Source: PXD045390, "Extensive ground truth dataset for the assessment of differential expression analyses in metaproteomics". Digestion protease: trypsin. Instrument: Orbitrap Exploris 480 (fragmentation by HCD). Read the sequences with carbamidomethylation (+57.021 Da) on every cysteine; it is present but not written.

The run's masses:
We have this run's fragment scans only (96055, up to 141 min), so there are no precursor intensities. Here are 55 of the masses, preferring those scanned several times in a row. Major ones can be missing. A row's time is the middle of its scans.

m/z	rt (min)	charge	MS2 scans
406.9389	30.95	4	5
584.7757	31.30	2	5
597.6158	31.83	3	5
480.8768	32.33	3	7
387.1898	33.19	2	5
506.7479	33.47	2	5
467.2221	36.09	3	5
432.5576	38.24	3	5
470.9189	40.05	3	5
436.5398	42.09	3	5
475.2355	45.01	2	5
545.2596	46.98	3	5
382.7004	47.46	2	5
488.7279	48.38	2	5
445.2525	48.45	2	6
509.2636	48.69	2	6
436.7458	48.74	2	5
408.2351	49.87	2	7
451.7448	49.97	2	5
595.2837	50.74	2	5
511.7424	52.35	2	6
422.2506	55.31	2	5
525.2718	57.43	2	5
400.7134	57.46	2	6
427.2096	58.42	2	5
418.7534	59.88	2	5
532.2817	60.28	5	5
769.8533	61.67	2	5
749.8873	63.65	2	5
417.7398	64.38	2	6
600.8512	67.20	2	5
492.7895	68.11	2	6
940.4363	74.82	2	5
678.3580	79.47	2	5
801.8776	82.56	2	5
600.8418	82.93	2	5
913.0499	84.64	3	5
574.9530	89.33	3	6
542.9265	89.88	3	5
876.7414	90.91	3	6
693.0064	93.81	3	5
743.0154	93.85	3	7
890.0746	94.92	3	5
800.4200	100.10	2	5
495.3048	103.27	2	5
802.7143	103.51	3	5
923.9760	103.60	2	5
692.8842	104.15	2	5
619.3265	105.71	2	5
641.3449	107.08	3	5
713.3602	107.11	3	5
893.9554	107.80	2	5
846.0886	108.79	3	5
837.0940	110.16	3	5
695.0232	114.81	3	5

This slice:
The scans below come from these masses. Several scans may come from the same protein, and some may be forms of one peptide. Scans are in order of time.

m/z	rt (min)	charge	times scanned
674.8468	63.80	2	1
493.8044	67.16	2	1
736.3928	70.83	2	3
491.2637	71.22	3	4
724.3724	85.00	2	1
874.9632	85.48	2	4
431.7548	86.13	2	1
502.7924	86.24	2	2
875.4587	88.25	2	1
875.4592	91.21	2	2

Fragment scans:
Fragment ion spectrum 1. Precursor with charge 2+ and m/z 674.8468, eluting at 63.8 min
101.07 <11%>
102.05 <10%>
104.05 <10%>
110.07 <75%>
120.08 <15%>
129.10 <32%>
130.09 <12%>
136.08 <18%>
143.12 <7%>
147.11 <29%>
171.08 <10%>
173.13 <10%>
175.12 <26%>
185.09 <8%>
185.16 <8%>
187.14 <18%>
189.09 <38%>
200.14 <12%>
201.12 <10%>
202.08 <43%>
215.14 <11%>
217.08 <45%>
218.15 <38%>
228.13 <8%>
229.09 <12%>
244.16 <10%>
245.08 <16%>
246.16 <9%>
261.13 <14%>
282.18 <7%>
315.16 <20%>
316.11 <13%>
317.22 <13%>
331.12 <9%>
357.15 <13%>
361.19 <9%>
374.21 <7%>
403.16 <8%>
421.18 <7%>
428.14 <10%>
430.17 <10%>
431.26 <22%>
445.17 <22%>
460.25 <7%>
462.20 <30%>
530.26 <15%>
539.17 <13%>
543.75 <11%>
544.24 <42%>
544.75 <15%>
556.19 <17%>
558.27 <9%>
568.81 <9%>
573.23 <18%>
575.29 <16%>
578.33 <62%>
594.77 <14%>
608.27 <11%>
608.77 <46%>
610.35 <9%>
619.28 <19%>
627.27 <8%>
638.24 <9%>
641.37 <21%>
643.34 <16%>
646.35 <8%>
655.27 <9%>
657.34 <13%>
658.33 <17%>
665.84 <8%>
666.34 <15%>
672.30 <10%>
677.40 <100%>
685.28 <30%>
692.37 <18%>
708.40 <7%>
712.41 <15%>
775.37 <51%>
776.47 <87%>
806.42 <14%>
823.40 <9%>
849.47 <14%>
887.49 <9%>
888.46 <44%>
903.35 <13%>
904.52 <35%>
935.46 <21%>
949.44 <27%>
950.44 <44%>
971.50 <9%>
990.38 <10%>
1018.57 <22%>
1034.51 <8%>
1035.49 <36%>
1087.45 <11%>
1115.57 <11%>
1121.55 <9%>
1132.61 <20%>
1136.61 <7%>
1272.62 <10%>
Assignments: 147.11 -> y1+, 218.15 -> y2+, 317.22 -> y3+, 431.26 -> y4+, 578.33 -> y5+, 677.40 -> y6+, 776.47 -> y7+, 904.52 -> y8+, 1018.57 -> y9+, 1132.61 -> y10+, 217.08 -> b2+, 331.12 -> b3+, 445.17 -> b4+, 573.23 -> b5+, 672.30 -> b6+, 129.10 -> y1-H2O+, 130.09 -> y1-NH3+, 200.14 -> y2-H2O+, 201.12 -> y2-NH3+, 887.49 -> y8-NH3+, 1115.57 -> y10-NH3+, 428.14 -> b4-NH3+, 556.19 -> b5-NH3+, 655.27 -> b6-NH3+, 189.09 -> a2+, 665.84 -> parent-H2O++, 666.34 -> parent-NH3++, 357.15 -> internal-NNQ, 361.19 -> internal-VFN, 460.25 -> internal-VVFN, 101.07 -> imm Q, 102.05 -> imm E, 120.08 -> imm F
Sequences that fit:
#1 SENNQVVFNVAK | 99%

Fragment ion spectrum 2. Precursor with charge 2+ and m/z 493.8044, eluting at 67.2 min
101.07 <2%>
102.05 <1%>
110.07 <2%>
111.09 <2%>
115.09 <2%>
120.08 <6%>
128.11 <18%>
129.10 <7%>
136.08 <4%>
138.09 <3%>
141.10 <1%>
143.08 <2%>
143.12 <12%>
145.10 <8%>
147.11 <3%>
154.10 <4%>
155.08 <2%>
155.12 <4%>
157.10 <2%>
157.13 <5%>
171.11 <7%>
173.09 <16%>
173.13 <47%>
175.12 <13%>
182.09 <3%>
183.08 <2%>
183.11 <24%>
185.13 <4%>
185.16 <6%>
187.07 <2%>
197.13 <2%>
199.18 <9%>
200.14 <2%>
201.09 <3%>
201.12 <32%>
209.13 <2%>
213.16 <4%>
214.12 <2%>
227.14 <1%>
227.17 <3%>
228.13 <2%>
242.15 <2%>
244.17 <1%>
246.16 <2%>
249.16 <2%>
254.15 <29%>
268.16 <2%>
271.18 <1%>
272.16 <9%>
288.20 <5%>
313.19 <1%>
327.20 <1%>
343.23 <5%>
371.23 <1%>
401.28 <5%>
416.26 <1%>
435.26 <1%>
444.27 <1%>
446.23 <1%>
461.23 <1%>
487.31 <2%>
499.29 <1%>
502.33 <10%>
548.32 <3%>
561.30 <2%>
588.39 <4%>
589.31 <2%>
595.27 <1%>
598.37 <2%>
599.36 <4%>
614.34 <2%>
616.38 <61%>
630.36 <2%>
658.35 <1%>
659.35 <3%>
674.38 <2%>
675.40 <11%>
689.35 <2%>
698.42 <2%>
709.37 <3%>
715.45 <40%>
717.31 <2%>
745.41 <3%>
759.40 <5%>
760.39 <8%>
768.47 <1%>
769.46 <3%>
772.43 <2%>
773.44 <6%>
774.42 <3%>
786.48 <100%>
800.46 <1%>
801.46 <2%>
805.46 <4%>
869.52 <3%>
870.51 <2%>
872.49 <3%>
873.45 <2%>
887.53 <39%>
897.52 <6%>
Assignments: 175.12 -> y1+, 288.20 -> y2+, 401.28 -> y3+, 502.33 -> y4+, 616.38 -> y5+, 715.45 -> y6+, 786.48 -> y7+, 887.53 -> y8+, 444.27 -> y8++, 201.12 -> b2+, 272.16 -> b3+, 371.23 -> b4+, 271.18 -> y2-NH3+, 598.37 -> y5-H2O+, 698.42 -> y6-NH3+, 768.47 -> y7-H2O+, 769.46 -> y7-NH3+, 869.52 -> y8-H2O+, 870.51 -> y8-NH3+, 435.26 -> y8-H2O++, 183.11 -> b2-H2O+, 254.15 -> b3-H2O+, 173.13 -> a2+, 244.17 -> a3+, 343.23 -> a4+, 143.12 -> internal-AV-CO, 145.10 -> internal-TA-CO, 155.08 -> internal-TA-H2O, 171.11 -> internal-AV, 173.09 -> internal-TA, 199.18 -> internal-LL-CO, 214.12 -> internal-VN, 227.17 -> internal-LL
Sequences that fit:
#1 VTAVNTLLR | 99%

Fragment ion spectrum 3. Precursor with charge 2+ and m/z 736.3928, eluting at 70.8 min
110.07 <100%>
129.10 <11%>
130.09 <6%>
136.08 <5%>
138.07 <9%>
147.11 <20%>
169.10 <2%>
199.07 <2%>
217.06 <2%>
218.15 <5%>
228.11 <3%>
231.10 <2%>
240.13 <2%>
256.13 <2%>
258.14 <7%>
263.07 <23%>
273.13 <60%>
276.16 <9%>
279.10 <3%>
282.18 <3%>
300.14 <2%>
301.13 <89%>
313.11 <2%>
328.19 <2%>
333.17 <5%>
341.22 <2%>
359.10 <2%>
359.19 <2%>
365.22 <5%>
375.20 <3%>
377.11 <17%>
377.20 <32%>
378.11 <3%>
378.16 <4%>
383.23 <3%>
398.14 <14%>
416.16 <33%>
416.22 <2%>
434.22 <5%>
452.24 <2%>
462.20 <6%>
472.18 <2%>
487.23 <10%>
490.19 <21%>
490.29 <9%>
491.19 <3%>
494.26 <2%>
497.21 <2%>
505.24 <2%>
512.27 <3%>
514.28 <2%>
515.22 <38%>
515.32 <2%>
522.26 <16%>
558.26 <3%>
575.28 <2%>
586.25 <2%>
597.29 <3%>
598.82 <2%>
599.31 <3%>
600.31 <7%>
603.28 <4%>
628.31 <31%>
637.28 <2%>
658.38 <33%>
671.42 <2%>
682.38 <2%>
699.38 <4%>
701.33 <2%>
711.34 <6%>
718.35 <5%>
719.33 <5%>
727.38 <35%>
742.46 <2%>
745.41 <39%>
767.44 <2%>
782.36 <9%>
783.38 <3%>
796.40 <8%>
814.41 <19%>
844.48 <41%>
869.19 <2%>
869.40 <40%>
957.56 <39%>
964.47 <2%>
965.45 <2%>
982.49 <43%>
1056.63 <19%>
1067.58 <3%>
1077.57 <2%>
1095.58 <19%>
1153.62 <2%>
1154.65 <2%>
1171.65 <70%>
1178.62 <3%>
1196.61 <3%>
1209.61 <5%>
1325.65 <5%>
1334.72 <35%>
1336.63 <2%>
Assignments: 147.11 -> y1+, 276.16 -> y2+, 377.20 -> y3+, 490.29 -> y4+, 658.38 -> y6+, 745.41 -> y7+, 844.48 -> y8+, 957.56 -> y9+, 1056.63 -> y10+, 1171.65 -> y11+, 1334.72 -> y12+, 301.13 -> b2+, 416.16 -> b3+, 515.22 -> b4+, 628.31 -> b5+, 727.38 -> b6+, 814.41 -> b7+, 1095.58 -> b10+, 598.82 -> b11++, 129.10 -> y1-H2O+, 130.09 -> y1-NH3+, 258.14 -> y2-H2O+, 359.19 -> y3-H2O+, 398.14 -> b3-H2O+, 497.21 -> b4-H2O+, 796.40 -> b7-H2O+, 1077.57 -> b10-H2O+, 1178.62 -> b11-H2O+, 273.13 -> a2+, 487.23 -> a4+, 600.31 -> a5+, 699.38 -> a6+, 169.10 -> internal-PA, 231.10 -> internal-TE, 279.10 -> internal-YD, 282.18 -> internal-PAI, 378.16 -> internal-YDV, 383.23 -> internal-PAIT, 512.27 -> internal-PAITE, 110.07 -> imm H, 136.08 -> imm Y
Sequences that fit:
#1 HYDVIVSPAITEK | 99%
Probable co-eluting peptide: M(ox)DNLLSANYTDAK, charge 2, m/z 736.34; its peaks: 218.15 -> y2+, 263.07 -> b2+, 333.17 -> y3+, 377.11 -> b3+, 434.22 -> y4+, 490.19 -> b4+, 597.29 -> y5+, 603.28 -> b5+, 782.36 -> y7+, 869.40 -> y8+, 982.49 -> y9+, 1209.61 -> y11+

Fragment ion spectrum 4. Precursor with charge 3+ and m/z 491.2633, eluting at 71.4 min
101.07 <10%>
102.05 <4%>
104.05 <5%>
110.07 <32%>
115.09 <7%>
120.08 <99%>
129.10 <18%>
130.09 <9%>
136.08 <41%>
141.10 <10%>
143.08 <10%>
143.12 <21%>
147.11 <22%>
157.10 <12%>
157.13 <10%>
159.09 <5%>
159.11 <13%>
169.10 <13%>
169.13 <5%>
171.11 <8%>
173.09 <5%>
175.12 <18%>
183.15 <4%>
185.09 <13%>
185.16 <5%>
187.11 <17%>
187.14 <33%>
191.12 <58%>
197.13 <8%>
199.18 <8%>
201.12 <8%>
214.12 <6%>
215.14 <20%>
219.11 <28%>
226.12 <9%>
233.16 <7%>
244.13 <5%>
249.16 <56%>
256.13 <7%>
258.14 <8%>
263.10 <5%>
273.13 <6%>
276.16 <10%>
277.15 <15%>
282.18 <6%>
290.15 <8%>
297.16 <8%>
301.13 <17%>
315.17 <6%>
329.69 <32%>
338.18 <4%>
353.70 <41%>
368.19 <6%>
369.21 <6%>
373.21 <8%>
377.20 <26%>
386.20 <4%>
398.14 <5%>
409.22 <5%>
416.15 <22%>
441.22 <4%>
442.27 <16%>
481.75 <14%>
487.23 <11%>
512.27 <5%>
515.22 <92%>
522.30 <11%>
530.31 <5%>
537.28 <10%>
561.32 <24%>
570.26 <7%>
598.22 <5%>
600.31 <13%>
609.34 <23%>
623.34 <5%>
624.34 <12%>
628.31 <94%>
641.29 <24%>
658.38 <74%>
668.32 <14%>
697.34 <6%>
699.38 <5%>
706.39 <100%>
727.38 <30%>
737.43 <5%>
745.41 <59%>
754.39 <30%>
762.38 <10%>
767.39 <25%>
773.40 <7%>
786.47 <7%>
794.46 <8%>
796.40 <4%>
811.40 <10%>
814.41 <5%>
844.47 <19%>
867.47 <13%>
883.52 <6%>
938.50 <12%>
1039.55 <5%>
The same neutral mass as scan 3, at another charge. Recurring here: scan 3's b6+, b7+, y1+, y2+, y3+, y6+, y7+ and y8+.
Assignments: 147.11 -> y1+, 276.16 -> y2+, 377.20 -> y3+, 561.32 -> y5+, 658.38 -> y6+, 329.69 -> y6++, 745.41 -> y7+, 373.21 -> y7++, 844.47 -> y8+, 301.13 -> b2+, 416.15 -> b3+, 515.22 -> b4+, 628.31 -> b5+, 727.38 -> b6+, 814.41 -> b7+, 129.10 -> y1-H2O+, 130.09 -> y1-NH3+, 258.14 -> y2-H2O+, 398.14 -> b3-H2O+, 796.40 -> b7-H2O+, 273.13 -> a2+, 487.23 -> a4+, 600.31 -> a5+, 699.38 -> a6+, 256.13 -> internal-SPA, 282.18 -> internal-PAI, 369.21 -> internal-SPAI, 512.27 -> internal-PAITE, 102.05 -> imm E, 110.07 -> imm H, 136.08 -> imm Y
Sequences that fit:
#1 HYDVIVSPAITEK | 99%

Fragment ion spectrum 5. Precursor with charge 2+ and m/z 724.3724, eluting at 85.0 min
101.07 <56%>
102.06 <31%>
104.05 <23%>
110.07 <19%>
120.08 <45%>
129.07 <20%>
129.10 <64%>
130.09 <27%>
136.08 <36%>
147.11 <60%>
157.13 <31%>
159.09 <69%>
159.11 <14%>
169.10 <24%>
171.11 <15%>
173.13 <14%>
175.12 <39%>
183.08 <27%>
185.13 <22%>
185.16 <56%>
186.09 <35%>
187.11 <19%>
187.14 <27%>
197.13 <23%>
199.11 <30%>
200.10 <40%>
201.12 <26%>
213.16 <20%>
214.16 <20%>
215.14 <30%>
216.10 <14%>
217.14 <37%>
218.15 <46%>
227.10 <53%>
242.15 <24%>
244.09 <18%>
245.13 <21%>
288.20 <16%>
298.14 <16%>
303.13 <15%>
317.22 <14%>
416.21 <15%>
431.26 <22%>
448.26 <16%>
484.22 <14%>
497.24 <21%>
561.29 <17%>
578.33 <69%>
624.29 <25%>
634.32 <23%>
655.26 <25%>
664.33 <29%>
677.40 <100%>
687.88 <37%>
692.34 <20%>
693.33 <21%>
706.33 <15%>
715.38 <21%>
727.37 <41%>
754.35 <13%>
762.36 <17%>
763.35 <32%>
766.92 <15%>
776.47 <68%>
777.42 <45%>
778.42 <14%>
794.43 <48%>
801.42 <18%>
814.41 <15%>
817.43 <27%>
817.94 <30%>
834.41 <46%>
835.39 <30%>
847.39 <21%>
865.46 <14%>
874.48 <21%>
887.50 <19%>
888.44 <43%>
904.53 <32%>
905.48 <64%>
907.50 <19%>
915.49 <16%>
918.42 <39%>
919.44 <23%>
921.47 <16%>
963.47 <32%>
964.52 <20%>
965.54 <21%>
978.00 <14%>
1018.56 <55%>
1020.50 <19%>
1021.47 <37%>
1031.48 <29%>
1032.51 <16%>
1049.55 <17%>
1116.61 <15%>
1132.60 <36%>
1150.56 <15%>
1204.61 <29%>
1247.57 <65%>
Relative to scan 1, the neutral mass is about 99.05 Da heavier. Recurring here: scan 1's y3+, y4+, y5+, y6+, y7+, y8+, y9+ and y10+.
Assignments: 147.11 -> y1+, 218.15 -> y2+, 317.22 -> y3+, 431.26 -> y4+, 578.33 -> y5+, 677.40 -> y6+, 776.47 -> y7+, 904.53 -> y8+, 1018.56 -> y9+, 1132.60 -> y10+, 187.11 -> b2+, 129.10 -> y1-H2O+, 130.09 -> y1-NH3+, 201.12 -> y2-NH3+, 887.50 -> y8-NH3+, 169.10 -> b2-H2O+, 298.14 -> b3-H2O+, 655.26 -> b6-NH3+, 754.35 -> b7-NH3+, 159.11 -> a2+, 715.38 -> parent-H2O++, 101.07 -> imm Q, 102.06 -> imm E, 120.08 -> imm F
Sequences that fit:
#1 VSENNQVVFNVAK | 90%

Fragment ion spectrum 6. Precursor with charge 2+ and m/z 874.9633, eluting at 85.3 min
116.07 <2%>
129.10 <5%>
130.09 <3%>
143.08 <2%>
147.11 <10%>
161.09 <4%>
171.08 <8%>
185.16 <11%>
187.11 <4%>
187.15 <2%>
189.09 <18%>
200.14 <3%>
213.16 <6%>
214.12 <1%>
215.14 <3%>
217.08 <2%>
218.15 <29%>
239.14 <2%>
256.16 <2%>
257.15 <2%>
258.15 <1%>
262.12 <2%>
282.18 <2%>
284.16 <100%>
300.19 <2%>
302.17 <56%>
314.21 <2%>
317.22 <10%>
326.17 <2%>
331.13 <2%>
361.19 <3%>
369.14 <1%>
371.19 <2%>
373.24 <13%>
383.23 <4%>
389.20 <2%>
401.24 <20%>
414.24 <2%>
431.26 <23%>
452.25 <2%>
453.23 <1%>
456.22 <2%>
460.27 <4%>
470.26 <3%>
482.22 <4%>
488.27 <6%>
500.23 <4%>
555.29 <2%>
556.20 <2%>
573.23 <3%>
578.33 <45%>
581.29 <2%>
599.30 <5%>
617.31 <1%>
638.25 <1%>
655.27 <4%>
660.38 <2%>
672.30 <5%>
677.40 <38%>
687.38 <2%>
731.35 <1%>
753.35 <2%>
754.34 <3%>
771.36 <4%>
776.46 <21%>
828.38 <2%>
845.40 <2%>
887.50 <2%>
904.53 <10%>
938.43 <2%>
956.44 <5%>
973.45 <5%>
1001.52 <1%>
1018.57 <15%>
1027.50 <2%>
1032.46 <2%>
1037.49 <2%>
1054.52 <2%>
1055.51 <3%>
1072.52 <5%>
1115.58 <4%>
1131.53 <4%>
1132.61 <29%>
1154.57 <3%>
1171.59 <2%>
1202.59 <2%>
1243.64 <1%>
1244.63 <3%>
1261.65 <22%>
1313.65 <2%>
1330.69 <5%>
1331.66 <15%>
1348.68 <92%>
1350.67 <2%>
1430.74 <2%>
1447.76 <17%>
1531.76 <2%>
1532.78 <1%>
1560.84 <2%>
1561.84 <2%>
Relative to scan 5, this peptide measures about 301.18 Da heavier. Shared peaks include that scan's y3+, y4+, y5+, y6+, y7+, y8+, y9+ and y10+.
Assignments: 147.11 -> y1+, 218.15 -> y2+, 317.22 -> y3+, 431.26 -> y4+, 578.33 -> y5+, 677.40 -> y6+, 776.46 -> y7+, 904.53 -> y8+, 1018.57 -> y9+, 1132.61 -> y10+, 1261.65 -> y11+, 1348.68 -> y12+, 1447.76 -> y13+, 1560.84 -> y14+, 189.09 -> b2+, 302.17 -> b3+, 401.24 -> b4+, 488.27 -> b5+, 617.31 -> b6+, 731.35 -> b7+, 845.40 -> b8+, 973.45 -> b9+, 1072.52 -> b10+, 1171.59 -> b11+, 1531.76 -> b14+, 129.10 -> y1-H2O+, 130.09 -> y1-NH3+, 200.14 -> y2-H2O+, 300.19 -> y3-NH3+, 414.24 -> y4-NH3+, 660.38 -> y6-NH3+, 887.50 -> y8-NH3+, 1115.58 -> y10-NH3+, 1243.64 -> y11-H2O+, 1244.63 -> y11-NH3+, 1331.66 -> y12-NH3+, 1430.74 -> y13-NH3+, 171.08 -> b2-H2O+, 284.16 -> b3-H2O+, 383.23 -> b4-H2O+, 470.26 -> b5-H2O+, 599.30 -> b6-H2O+, 1054.52 -> b10-H2O+, 1055.51 -> b10-NH3+, 1154.57 -> b11-NH3+, 161.09 -> a2+, 373.24 -> a4+, 185.16 -> internal-LV-CO, 187.11 -> internal-VS, 187.15 -> internal-TL-CO, 213.16 -> internal-LV, 214.12 -> internal-NV, 215.14 -> internal-TL, 217.08 -> internal-SE, 262.12 -> internal-FN, 314.21 -> internal-TLV, 331.13 -> internal-SEN, 361.19 -> internal-VFN, 456.22 -> internal-NNQV, 1561.84 -> y14+ iso1
Sequences that fit:
#1 STLVSENNQVVFNVAK | 99%

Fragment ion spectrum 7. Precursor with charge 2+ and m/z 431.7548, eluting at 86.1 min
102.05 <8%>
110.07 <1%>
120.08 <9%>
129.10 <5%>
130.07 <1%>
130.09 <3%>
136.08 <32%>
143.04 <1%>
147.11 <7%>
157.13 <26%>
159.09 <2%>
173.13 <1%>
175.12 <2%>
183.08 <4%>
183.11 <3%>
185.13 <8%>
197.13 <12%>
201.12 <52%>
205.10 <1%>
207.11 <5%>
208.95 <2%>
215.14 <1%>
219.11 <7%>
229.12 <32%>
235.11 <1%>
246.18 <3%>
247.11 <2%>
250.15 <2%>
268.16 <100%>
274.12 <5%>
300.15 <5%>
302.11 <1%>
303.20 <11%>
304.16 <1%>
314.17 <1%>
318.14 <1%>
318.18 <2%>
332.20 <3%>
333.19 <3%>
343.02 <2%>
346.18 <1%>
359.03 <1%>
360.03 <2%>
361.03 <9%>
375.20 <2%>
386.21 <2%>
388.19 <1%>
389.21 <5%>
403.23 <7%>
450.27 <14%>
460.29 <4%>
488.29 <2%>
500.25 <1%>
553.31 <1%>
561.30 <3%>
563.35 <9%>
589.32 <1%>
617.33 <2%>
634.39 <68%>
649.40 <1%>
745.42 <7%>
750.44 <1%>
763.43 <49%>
Assignments: 147.11 -> y1+, 246.18 -> y2+, 303.20 -> y3+, 450.27 -> y4+, 563.35 -> y5+, 634.39 -> y6+, 763.43 -> y7+, 229.12 -> b2+, 300.15 -> b3+, 617.33 -> b6+, 129.10 -> y1-H2O+, 130.09 -> y1-NH3+, 745.42 -> y7-H2O+, 201.12 -> a2+, 157.13 -> internal-AL-CO, 185.13 -> internal-AL, 205.10 -> internal-FG, 304.16 -> internal-FGV, 314.17 -> internal-EAL, 318.18 -> internal-LFG, 332.20 -> internal-ALF, 102.05 -> imm E, 120.08 -> imm F
Sequences that fit:
#1 VEALFGVK | 99%

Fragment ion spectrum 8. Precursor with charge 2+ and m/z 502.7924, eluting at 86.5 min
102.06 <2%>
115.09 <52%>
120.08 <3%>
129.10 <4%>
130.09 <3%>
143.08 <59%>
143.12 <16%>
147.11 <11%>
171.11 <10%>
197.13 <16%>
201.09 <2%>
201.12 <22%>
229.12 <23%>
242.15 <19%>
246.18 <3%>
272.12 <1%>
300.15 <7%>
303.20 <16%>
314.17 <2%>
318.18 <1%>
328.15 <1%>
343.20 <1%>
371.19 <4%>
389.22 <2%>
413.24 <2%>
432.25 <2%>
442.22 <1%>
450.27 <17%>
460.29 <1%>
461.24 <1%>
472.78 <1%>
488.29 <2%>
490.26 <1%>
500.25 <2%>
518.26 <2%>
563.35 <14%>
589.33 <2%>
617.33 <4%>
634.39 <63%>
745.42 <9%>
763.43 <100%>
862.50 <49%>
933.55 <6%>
Against scan 7, the neutral mass is about 142.08 Da heavier. The peaks in common include that scan's y1+, y2+, y3+, y4+, y5+, y6+ and y7+. Shifted by that mass: that scan's b2+ to 371.19 (b4+ here).
Assignments: 147.11 -> y1+, 246.18 -> y2+, 303.20 -> y3+, 450.27 -> y4+, 563.35 -> y5+, 634.39 -> y6+, 763.43 -> y7+, 862.50 -> y8+, 933.55 -> y9+, 143.08 -> b2+, 242.15 -> b3+, 371.19 -> b4+, 129.10 -> y1-H2O+, 130.09 -> y1-NH3+, 745.42 -> y7-H2O+, 115.09 -> a2+, 143.12 -> internal-AV-CO, 171.11 -> internal-AV, 201.09 -> internal-EA, 201.12 -> internal-VE-CO, 229.12 -> internal-VE, 300.15 -> internal-AVE, 314.17 -> internal-EAL, 318.18 -> internal-LFG, 389.22 -> internal-ALFG, 413.24 -> internal-VEAL, 461.24 -> internal-EALF, 102.06 -> imm E, 120.08 -> imm F
Sequences that fit:
#1 AAVEALFGVK | 99%

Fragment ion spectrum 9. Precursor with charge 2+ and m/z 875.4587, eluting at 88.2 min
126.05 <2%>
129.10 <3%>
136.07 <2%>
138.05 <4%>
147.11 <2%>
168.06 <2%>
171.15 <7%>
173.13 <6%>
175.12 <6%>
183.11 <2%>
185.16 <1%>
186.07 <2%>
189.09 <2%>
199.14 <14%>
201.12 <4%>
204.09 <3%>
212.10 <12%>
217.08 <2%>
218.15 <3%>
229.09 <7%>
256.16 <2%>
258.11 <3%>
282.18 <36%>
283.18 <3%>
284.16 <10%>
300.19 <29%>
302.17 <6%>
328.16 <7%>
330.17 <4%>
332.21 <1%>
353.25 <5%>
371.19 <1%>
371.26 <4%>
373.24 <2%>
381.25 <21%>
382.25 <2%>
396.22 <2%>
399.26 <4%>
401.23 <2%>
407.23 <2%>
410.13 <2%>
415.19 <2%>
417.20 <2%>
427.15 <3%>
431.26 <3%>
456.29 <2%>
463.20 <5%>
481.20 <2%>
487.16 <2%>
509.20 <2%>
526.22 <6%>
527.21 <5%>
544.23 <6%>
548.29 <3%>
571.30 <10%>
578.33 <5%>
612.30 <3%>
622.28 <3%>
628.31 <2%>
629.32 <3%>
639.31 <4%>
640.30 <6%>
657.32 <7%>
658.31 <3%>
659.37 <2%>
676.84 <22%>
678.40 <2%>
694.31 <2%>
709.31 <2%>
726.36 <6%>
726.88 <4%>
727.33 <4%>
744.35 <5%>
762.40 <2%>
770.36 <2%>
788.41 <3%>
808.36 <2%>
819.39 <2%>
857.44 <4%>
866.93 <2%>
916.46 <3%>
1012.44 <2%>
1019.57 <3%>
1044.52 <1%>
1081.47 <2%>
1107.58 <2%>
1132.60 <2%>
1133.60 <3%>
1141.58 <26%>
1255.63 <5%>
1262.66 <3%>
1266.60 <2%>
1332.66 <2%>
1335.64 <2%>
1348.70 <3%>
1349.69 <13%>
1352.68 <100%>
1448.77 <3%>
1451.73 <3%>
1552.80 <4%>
Against scan 6, this peptide measures about 0.99 Da heavier. The peaks in common include that scan's b2+, b3+, b4+, y1+, y2+, y4+ and y5+. Moved by the same mass: that scan's y9+ to 1019.57, y10+ to 1133.60, y12+ to 1349.69.
Assignments: 147.11 -> y1+, 218.15 -> y2+, 431.26 -> y4+, 578.33 -> y5+, 1019.57 -> y9+, 1133.60 -> y10+, 1349.69 -> y12+, 189.09 -> b2+, 302.17 -> b3+, 401.23 -> b4+, 129.10 -> y1-H2O+, 201.12 -> y2-NH3+, 300.19 -> y3-NH3+, 1332.66 -> y12-NH3+, 284.16 -> b3-H2O+, 866.93 -> parent-NH3++
Sequences that fit:
#1 STLVSENN(deam)QVVFNVAK | 75%
#2 STLVSEN(deam)NQVVFNVAK | 10%
#3 STLVSENNQ(deam)VVFNVAK | 10%
The peaks do not settle the modification site.

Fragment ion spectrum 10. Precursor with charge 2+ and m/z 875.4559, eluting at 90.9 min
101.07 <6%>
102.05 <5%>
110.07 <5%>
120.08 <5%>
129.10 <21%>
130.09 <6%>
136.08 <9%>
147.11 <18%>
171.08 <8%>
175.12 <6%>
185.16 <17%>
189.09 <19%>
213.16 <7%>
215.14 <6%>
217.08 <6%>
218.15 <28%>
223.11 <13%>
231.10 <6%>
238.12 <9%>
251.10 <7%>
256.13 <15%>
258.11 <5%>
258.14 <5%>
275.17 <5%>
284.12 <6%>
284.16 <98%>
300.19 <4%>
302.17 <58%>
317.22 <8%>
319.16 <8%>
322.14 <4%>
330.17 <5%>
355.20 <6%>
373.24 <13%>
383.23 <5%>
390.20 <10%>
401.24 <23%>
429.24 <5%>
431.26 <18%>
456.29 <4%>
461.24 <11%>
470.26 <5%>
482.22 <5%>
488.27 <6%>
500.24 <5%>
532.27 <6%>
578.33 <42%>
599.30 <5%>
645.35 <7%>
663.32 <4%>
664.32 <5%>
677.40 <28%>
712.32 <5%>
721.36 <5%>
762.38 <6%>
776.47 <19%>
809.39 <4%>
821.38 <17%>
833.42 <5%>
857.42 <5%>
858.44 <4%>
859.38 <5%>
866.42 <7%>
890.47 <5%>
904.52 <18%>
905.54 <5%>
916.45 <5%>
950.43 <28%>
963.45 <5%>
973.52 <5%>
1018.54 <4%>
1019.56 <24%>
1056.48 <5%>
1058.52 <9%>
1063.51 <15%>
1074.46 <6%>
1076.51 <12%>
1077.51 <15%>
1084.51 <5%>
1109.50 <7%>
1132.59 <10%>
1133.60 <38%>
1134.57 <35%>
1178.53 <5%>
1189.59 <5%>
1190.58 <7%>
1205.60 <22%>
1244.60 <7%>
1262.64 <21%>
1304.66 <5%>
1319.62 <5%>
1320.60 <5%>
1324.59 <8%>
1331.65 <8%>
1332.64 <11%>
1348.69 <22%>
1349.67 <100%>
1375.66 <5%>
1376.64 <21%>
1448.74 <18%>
Compared with scan 6, this peptide measures about 0.99 Da heavier. Recurring here: that scan's y1+, y2+, y3+, y4+, y5+, y6+, y7+ and y8+. Shifted by that mass: that scan's y9+ to 1019.56, y10+ to 1133.60, y11+ to 1262.64, y12+ to 1349.67, y13+ to 1448.74.
Assignments: 147.11 -> y1+, 218.15 -> y2+, 317.22 -> y3+, 431.26 -> y4+, 578.33 -> y5+, 677.40 -> y6+, 776.47 -> y7+, 904.52 -> y8+, 1019.56 -> y9+, 1133.60 -> y10+, 1262.64 -> y11+, 1349.67 -> y12+, 1448.74 -> y13+, 189.09 -> b2+, 302.17 -> b3+, 401.24 -> b4+, 488.27 -> b5+, 129.10 -> y1-H2O+, 130.09 -> y1-NH3+, 300.19 -> y3-NH3+, 1331.65 -> y12-H2O+, 1332.64 -> y12-NH3+, 171.08 -> b2-H2O+, 284.16 -> b3-H2O+, 383.23 -> b4-H2O+, 470.26 -> b5-H2O+, 599.30 -> b6-H2O+, 1056.48 -> b10-NH3+, 373.24 -> a4+, 185.16 -> internal-LV-CO, 213.16 -> internal-LV, 215.14 -> internal-TL, 217.08 -> internal-SE, 101.07 -> imm Q, 102.05 -> imm E, 120.08 -> imm F
Sequences that fit:
#1 STLVSENN(deam)QVVFNVAK | 95%

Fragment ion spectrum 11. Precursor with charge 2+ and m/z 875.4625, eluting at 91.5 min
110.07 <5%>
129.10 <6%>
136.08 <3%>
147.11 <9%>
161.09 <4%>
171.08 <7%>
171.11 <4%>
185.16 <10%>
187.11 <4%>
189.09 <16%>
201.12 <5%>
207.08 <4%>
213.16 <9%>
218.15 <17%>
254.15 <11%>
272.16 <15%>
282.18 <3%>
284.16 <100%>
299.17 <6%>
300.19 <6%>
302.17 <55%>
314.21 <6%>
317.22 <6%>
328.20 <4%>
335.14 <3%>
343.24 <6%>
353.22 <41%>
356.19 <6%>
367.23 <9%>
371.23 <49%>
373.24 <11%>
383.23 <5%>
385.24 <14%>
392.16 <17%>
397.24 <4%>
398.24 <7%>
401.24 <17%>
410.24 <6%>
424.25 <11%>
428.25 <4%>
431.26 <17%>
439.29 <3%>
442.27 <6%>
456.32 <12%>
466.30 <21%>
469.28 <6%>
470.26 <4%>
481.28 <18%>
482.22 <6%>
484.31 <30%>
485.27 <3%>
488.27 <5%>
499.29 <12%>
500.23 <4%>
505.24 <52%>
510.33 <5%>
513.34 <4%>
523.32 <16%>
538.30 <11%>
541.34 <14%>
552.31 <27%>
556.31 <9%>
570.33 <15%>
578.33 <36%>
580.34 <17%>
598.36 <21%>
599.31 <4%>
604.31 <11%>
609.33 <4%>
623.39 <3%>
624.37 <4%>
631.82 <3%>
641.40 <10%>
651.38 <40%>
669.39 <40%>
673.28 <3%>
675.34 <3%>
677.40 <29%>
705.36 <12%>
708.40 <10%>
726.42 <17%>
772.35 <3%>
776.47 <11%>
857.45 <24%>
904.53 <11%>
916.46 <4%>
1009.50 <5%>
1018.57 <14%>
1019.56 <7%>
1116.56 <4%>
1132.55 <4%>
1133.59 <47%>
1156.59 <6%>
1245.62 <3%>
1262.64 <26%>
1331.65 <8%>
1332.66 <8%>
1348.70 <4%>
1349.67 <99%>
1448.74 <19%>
Assignments: 147.11 -> y1+, 218.15 -> y2+, 317.22 -> y3+, 431.26 -> y4+, 578.33 -> y5+, 677.40 -> y6+, 776.47 -> y7+, 904.53 -> y8+, 1018.57 -> y9+, 1133.59 -> y10+, 1262.64 -> y11+, 631.82 -> y11++, 1349.67 -> y12+, 675.34 -> y12++, 1448.74 -> y13+, 189.09 -> b2+, 302.17 -> b3+, 401.24 -> b4+, 488.27 -> b5+, 129.10 -> y1-H2O+, 201.12 -> y2-NH3+, 300.19 -> y3-NH3+, 1116.56 -> y10-NH3+, 1245.62 -> y11-NH3+, 1331.65 -> y12-H2O+, 171.08 -> b2-H2O+, 284.16 -> b3-H2O+, 383.23 -> b4-H2O+, 470.26 -> b5-H2O+, 599.31 -> b6-H2O+, 161.09 -> a2+, 373.24 -> a4+, 171.11 -> internal-VA, 185.16 -> internal-LV-CO, 187.11 -> internal-VS, 213.16 -> internal-LV, 314.21 -> internal-TLV, 1332.66 -> y12-H2O+ iso1
Sequences that fit:
#1 STLVSEN(deam)NQVVFNVAK | 50%
#2 STLVSENN(deam)QVVFNVAK | 40%
The peaks do not settle the modification site.

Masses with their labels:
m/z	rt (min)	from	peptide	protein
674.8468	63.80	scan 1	SENNQVVFNVAK	rplW
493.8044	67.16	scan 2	VTAVNTLLR	rplW
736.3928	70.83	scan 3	HYDVIVSPAITEK	rplW
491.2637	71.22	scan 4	HYDVIVSPAITEK	rplW
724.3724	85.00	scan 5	VSENNQVVFNVAK	rplW
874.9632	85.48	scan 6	STLVSENNQVVFNVAK	rplW
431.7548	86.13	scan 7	VEALFGVK	rplW
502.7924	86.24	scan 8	AAVEALFGVK	rplW
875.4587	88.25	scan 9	STLVSENN(deam)QVVFNVAK (site uncertain)	rplW
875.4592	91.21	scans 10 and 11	STLVSENN(deam)QVVFNVAK	rplW

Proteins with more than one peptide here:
- Scans 1, 2, 3, 4, 5, 6, 7, 8, 9, 10 and 11: 7 peptides of Large ribosomal subunit protein uL23 (rplW, Q1MID9, Rhizobium johnstonii). These scans cover residues 6-34 and 43-61 of its 97 residues.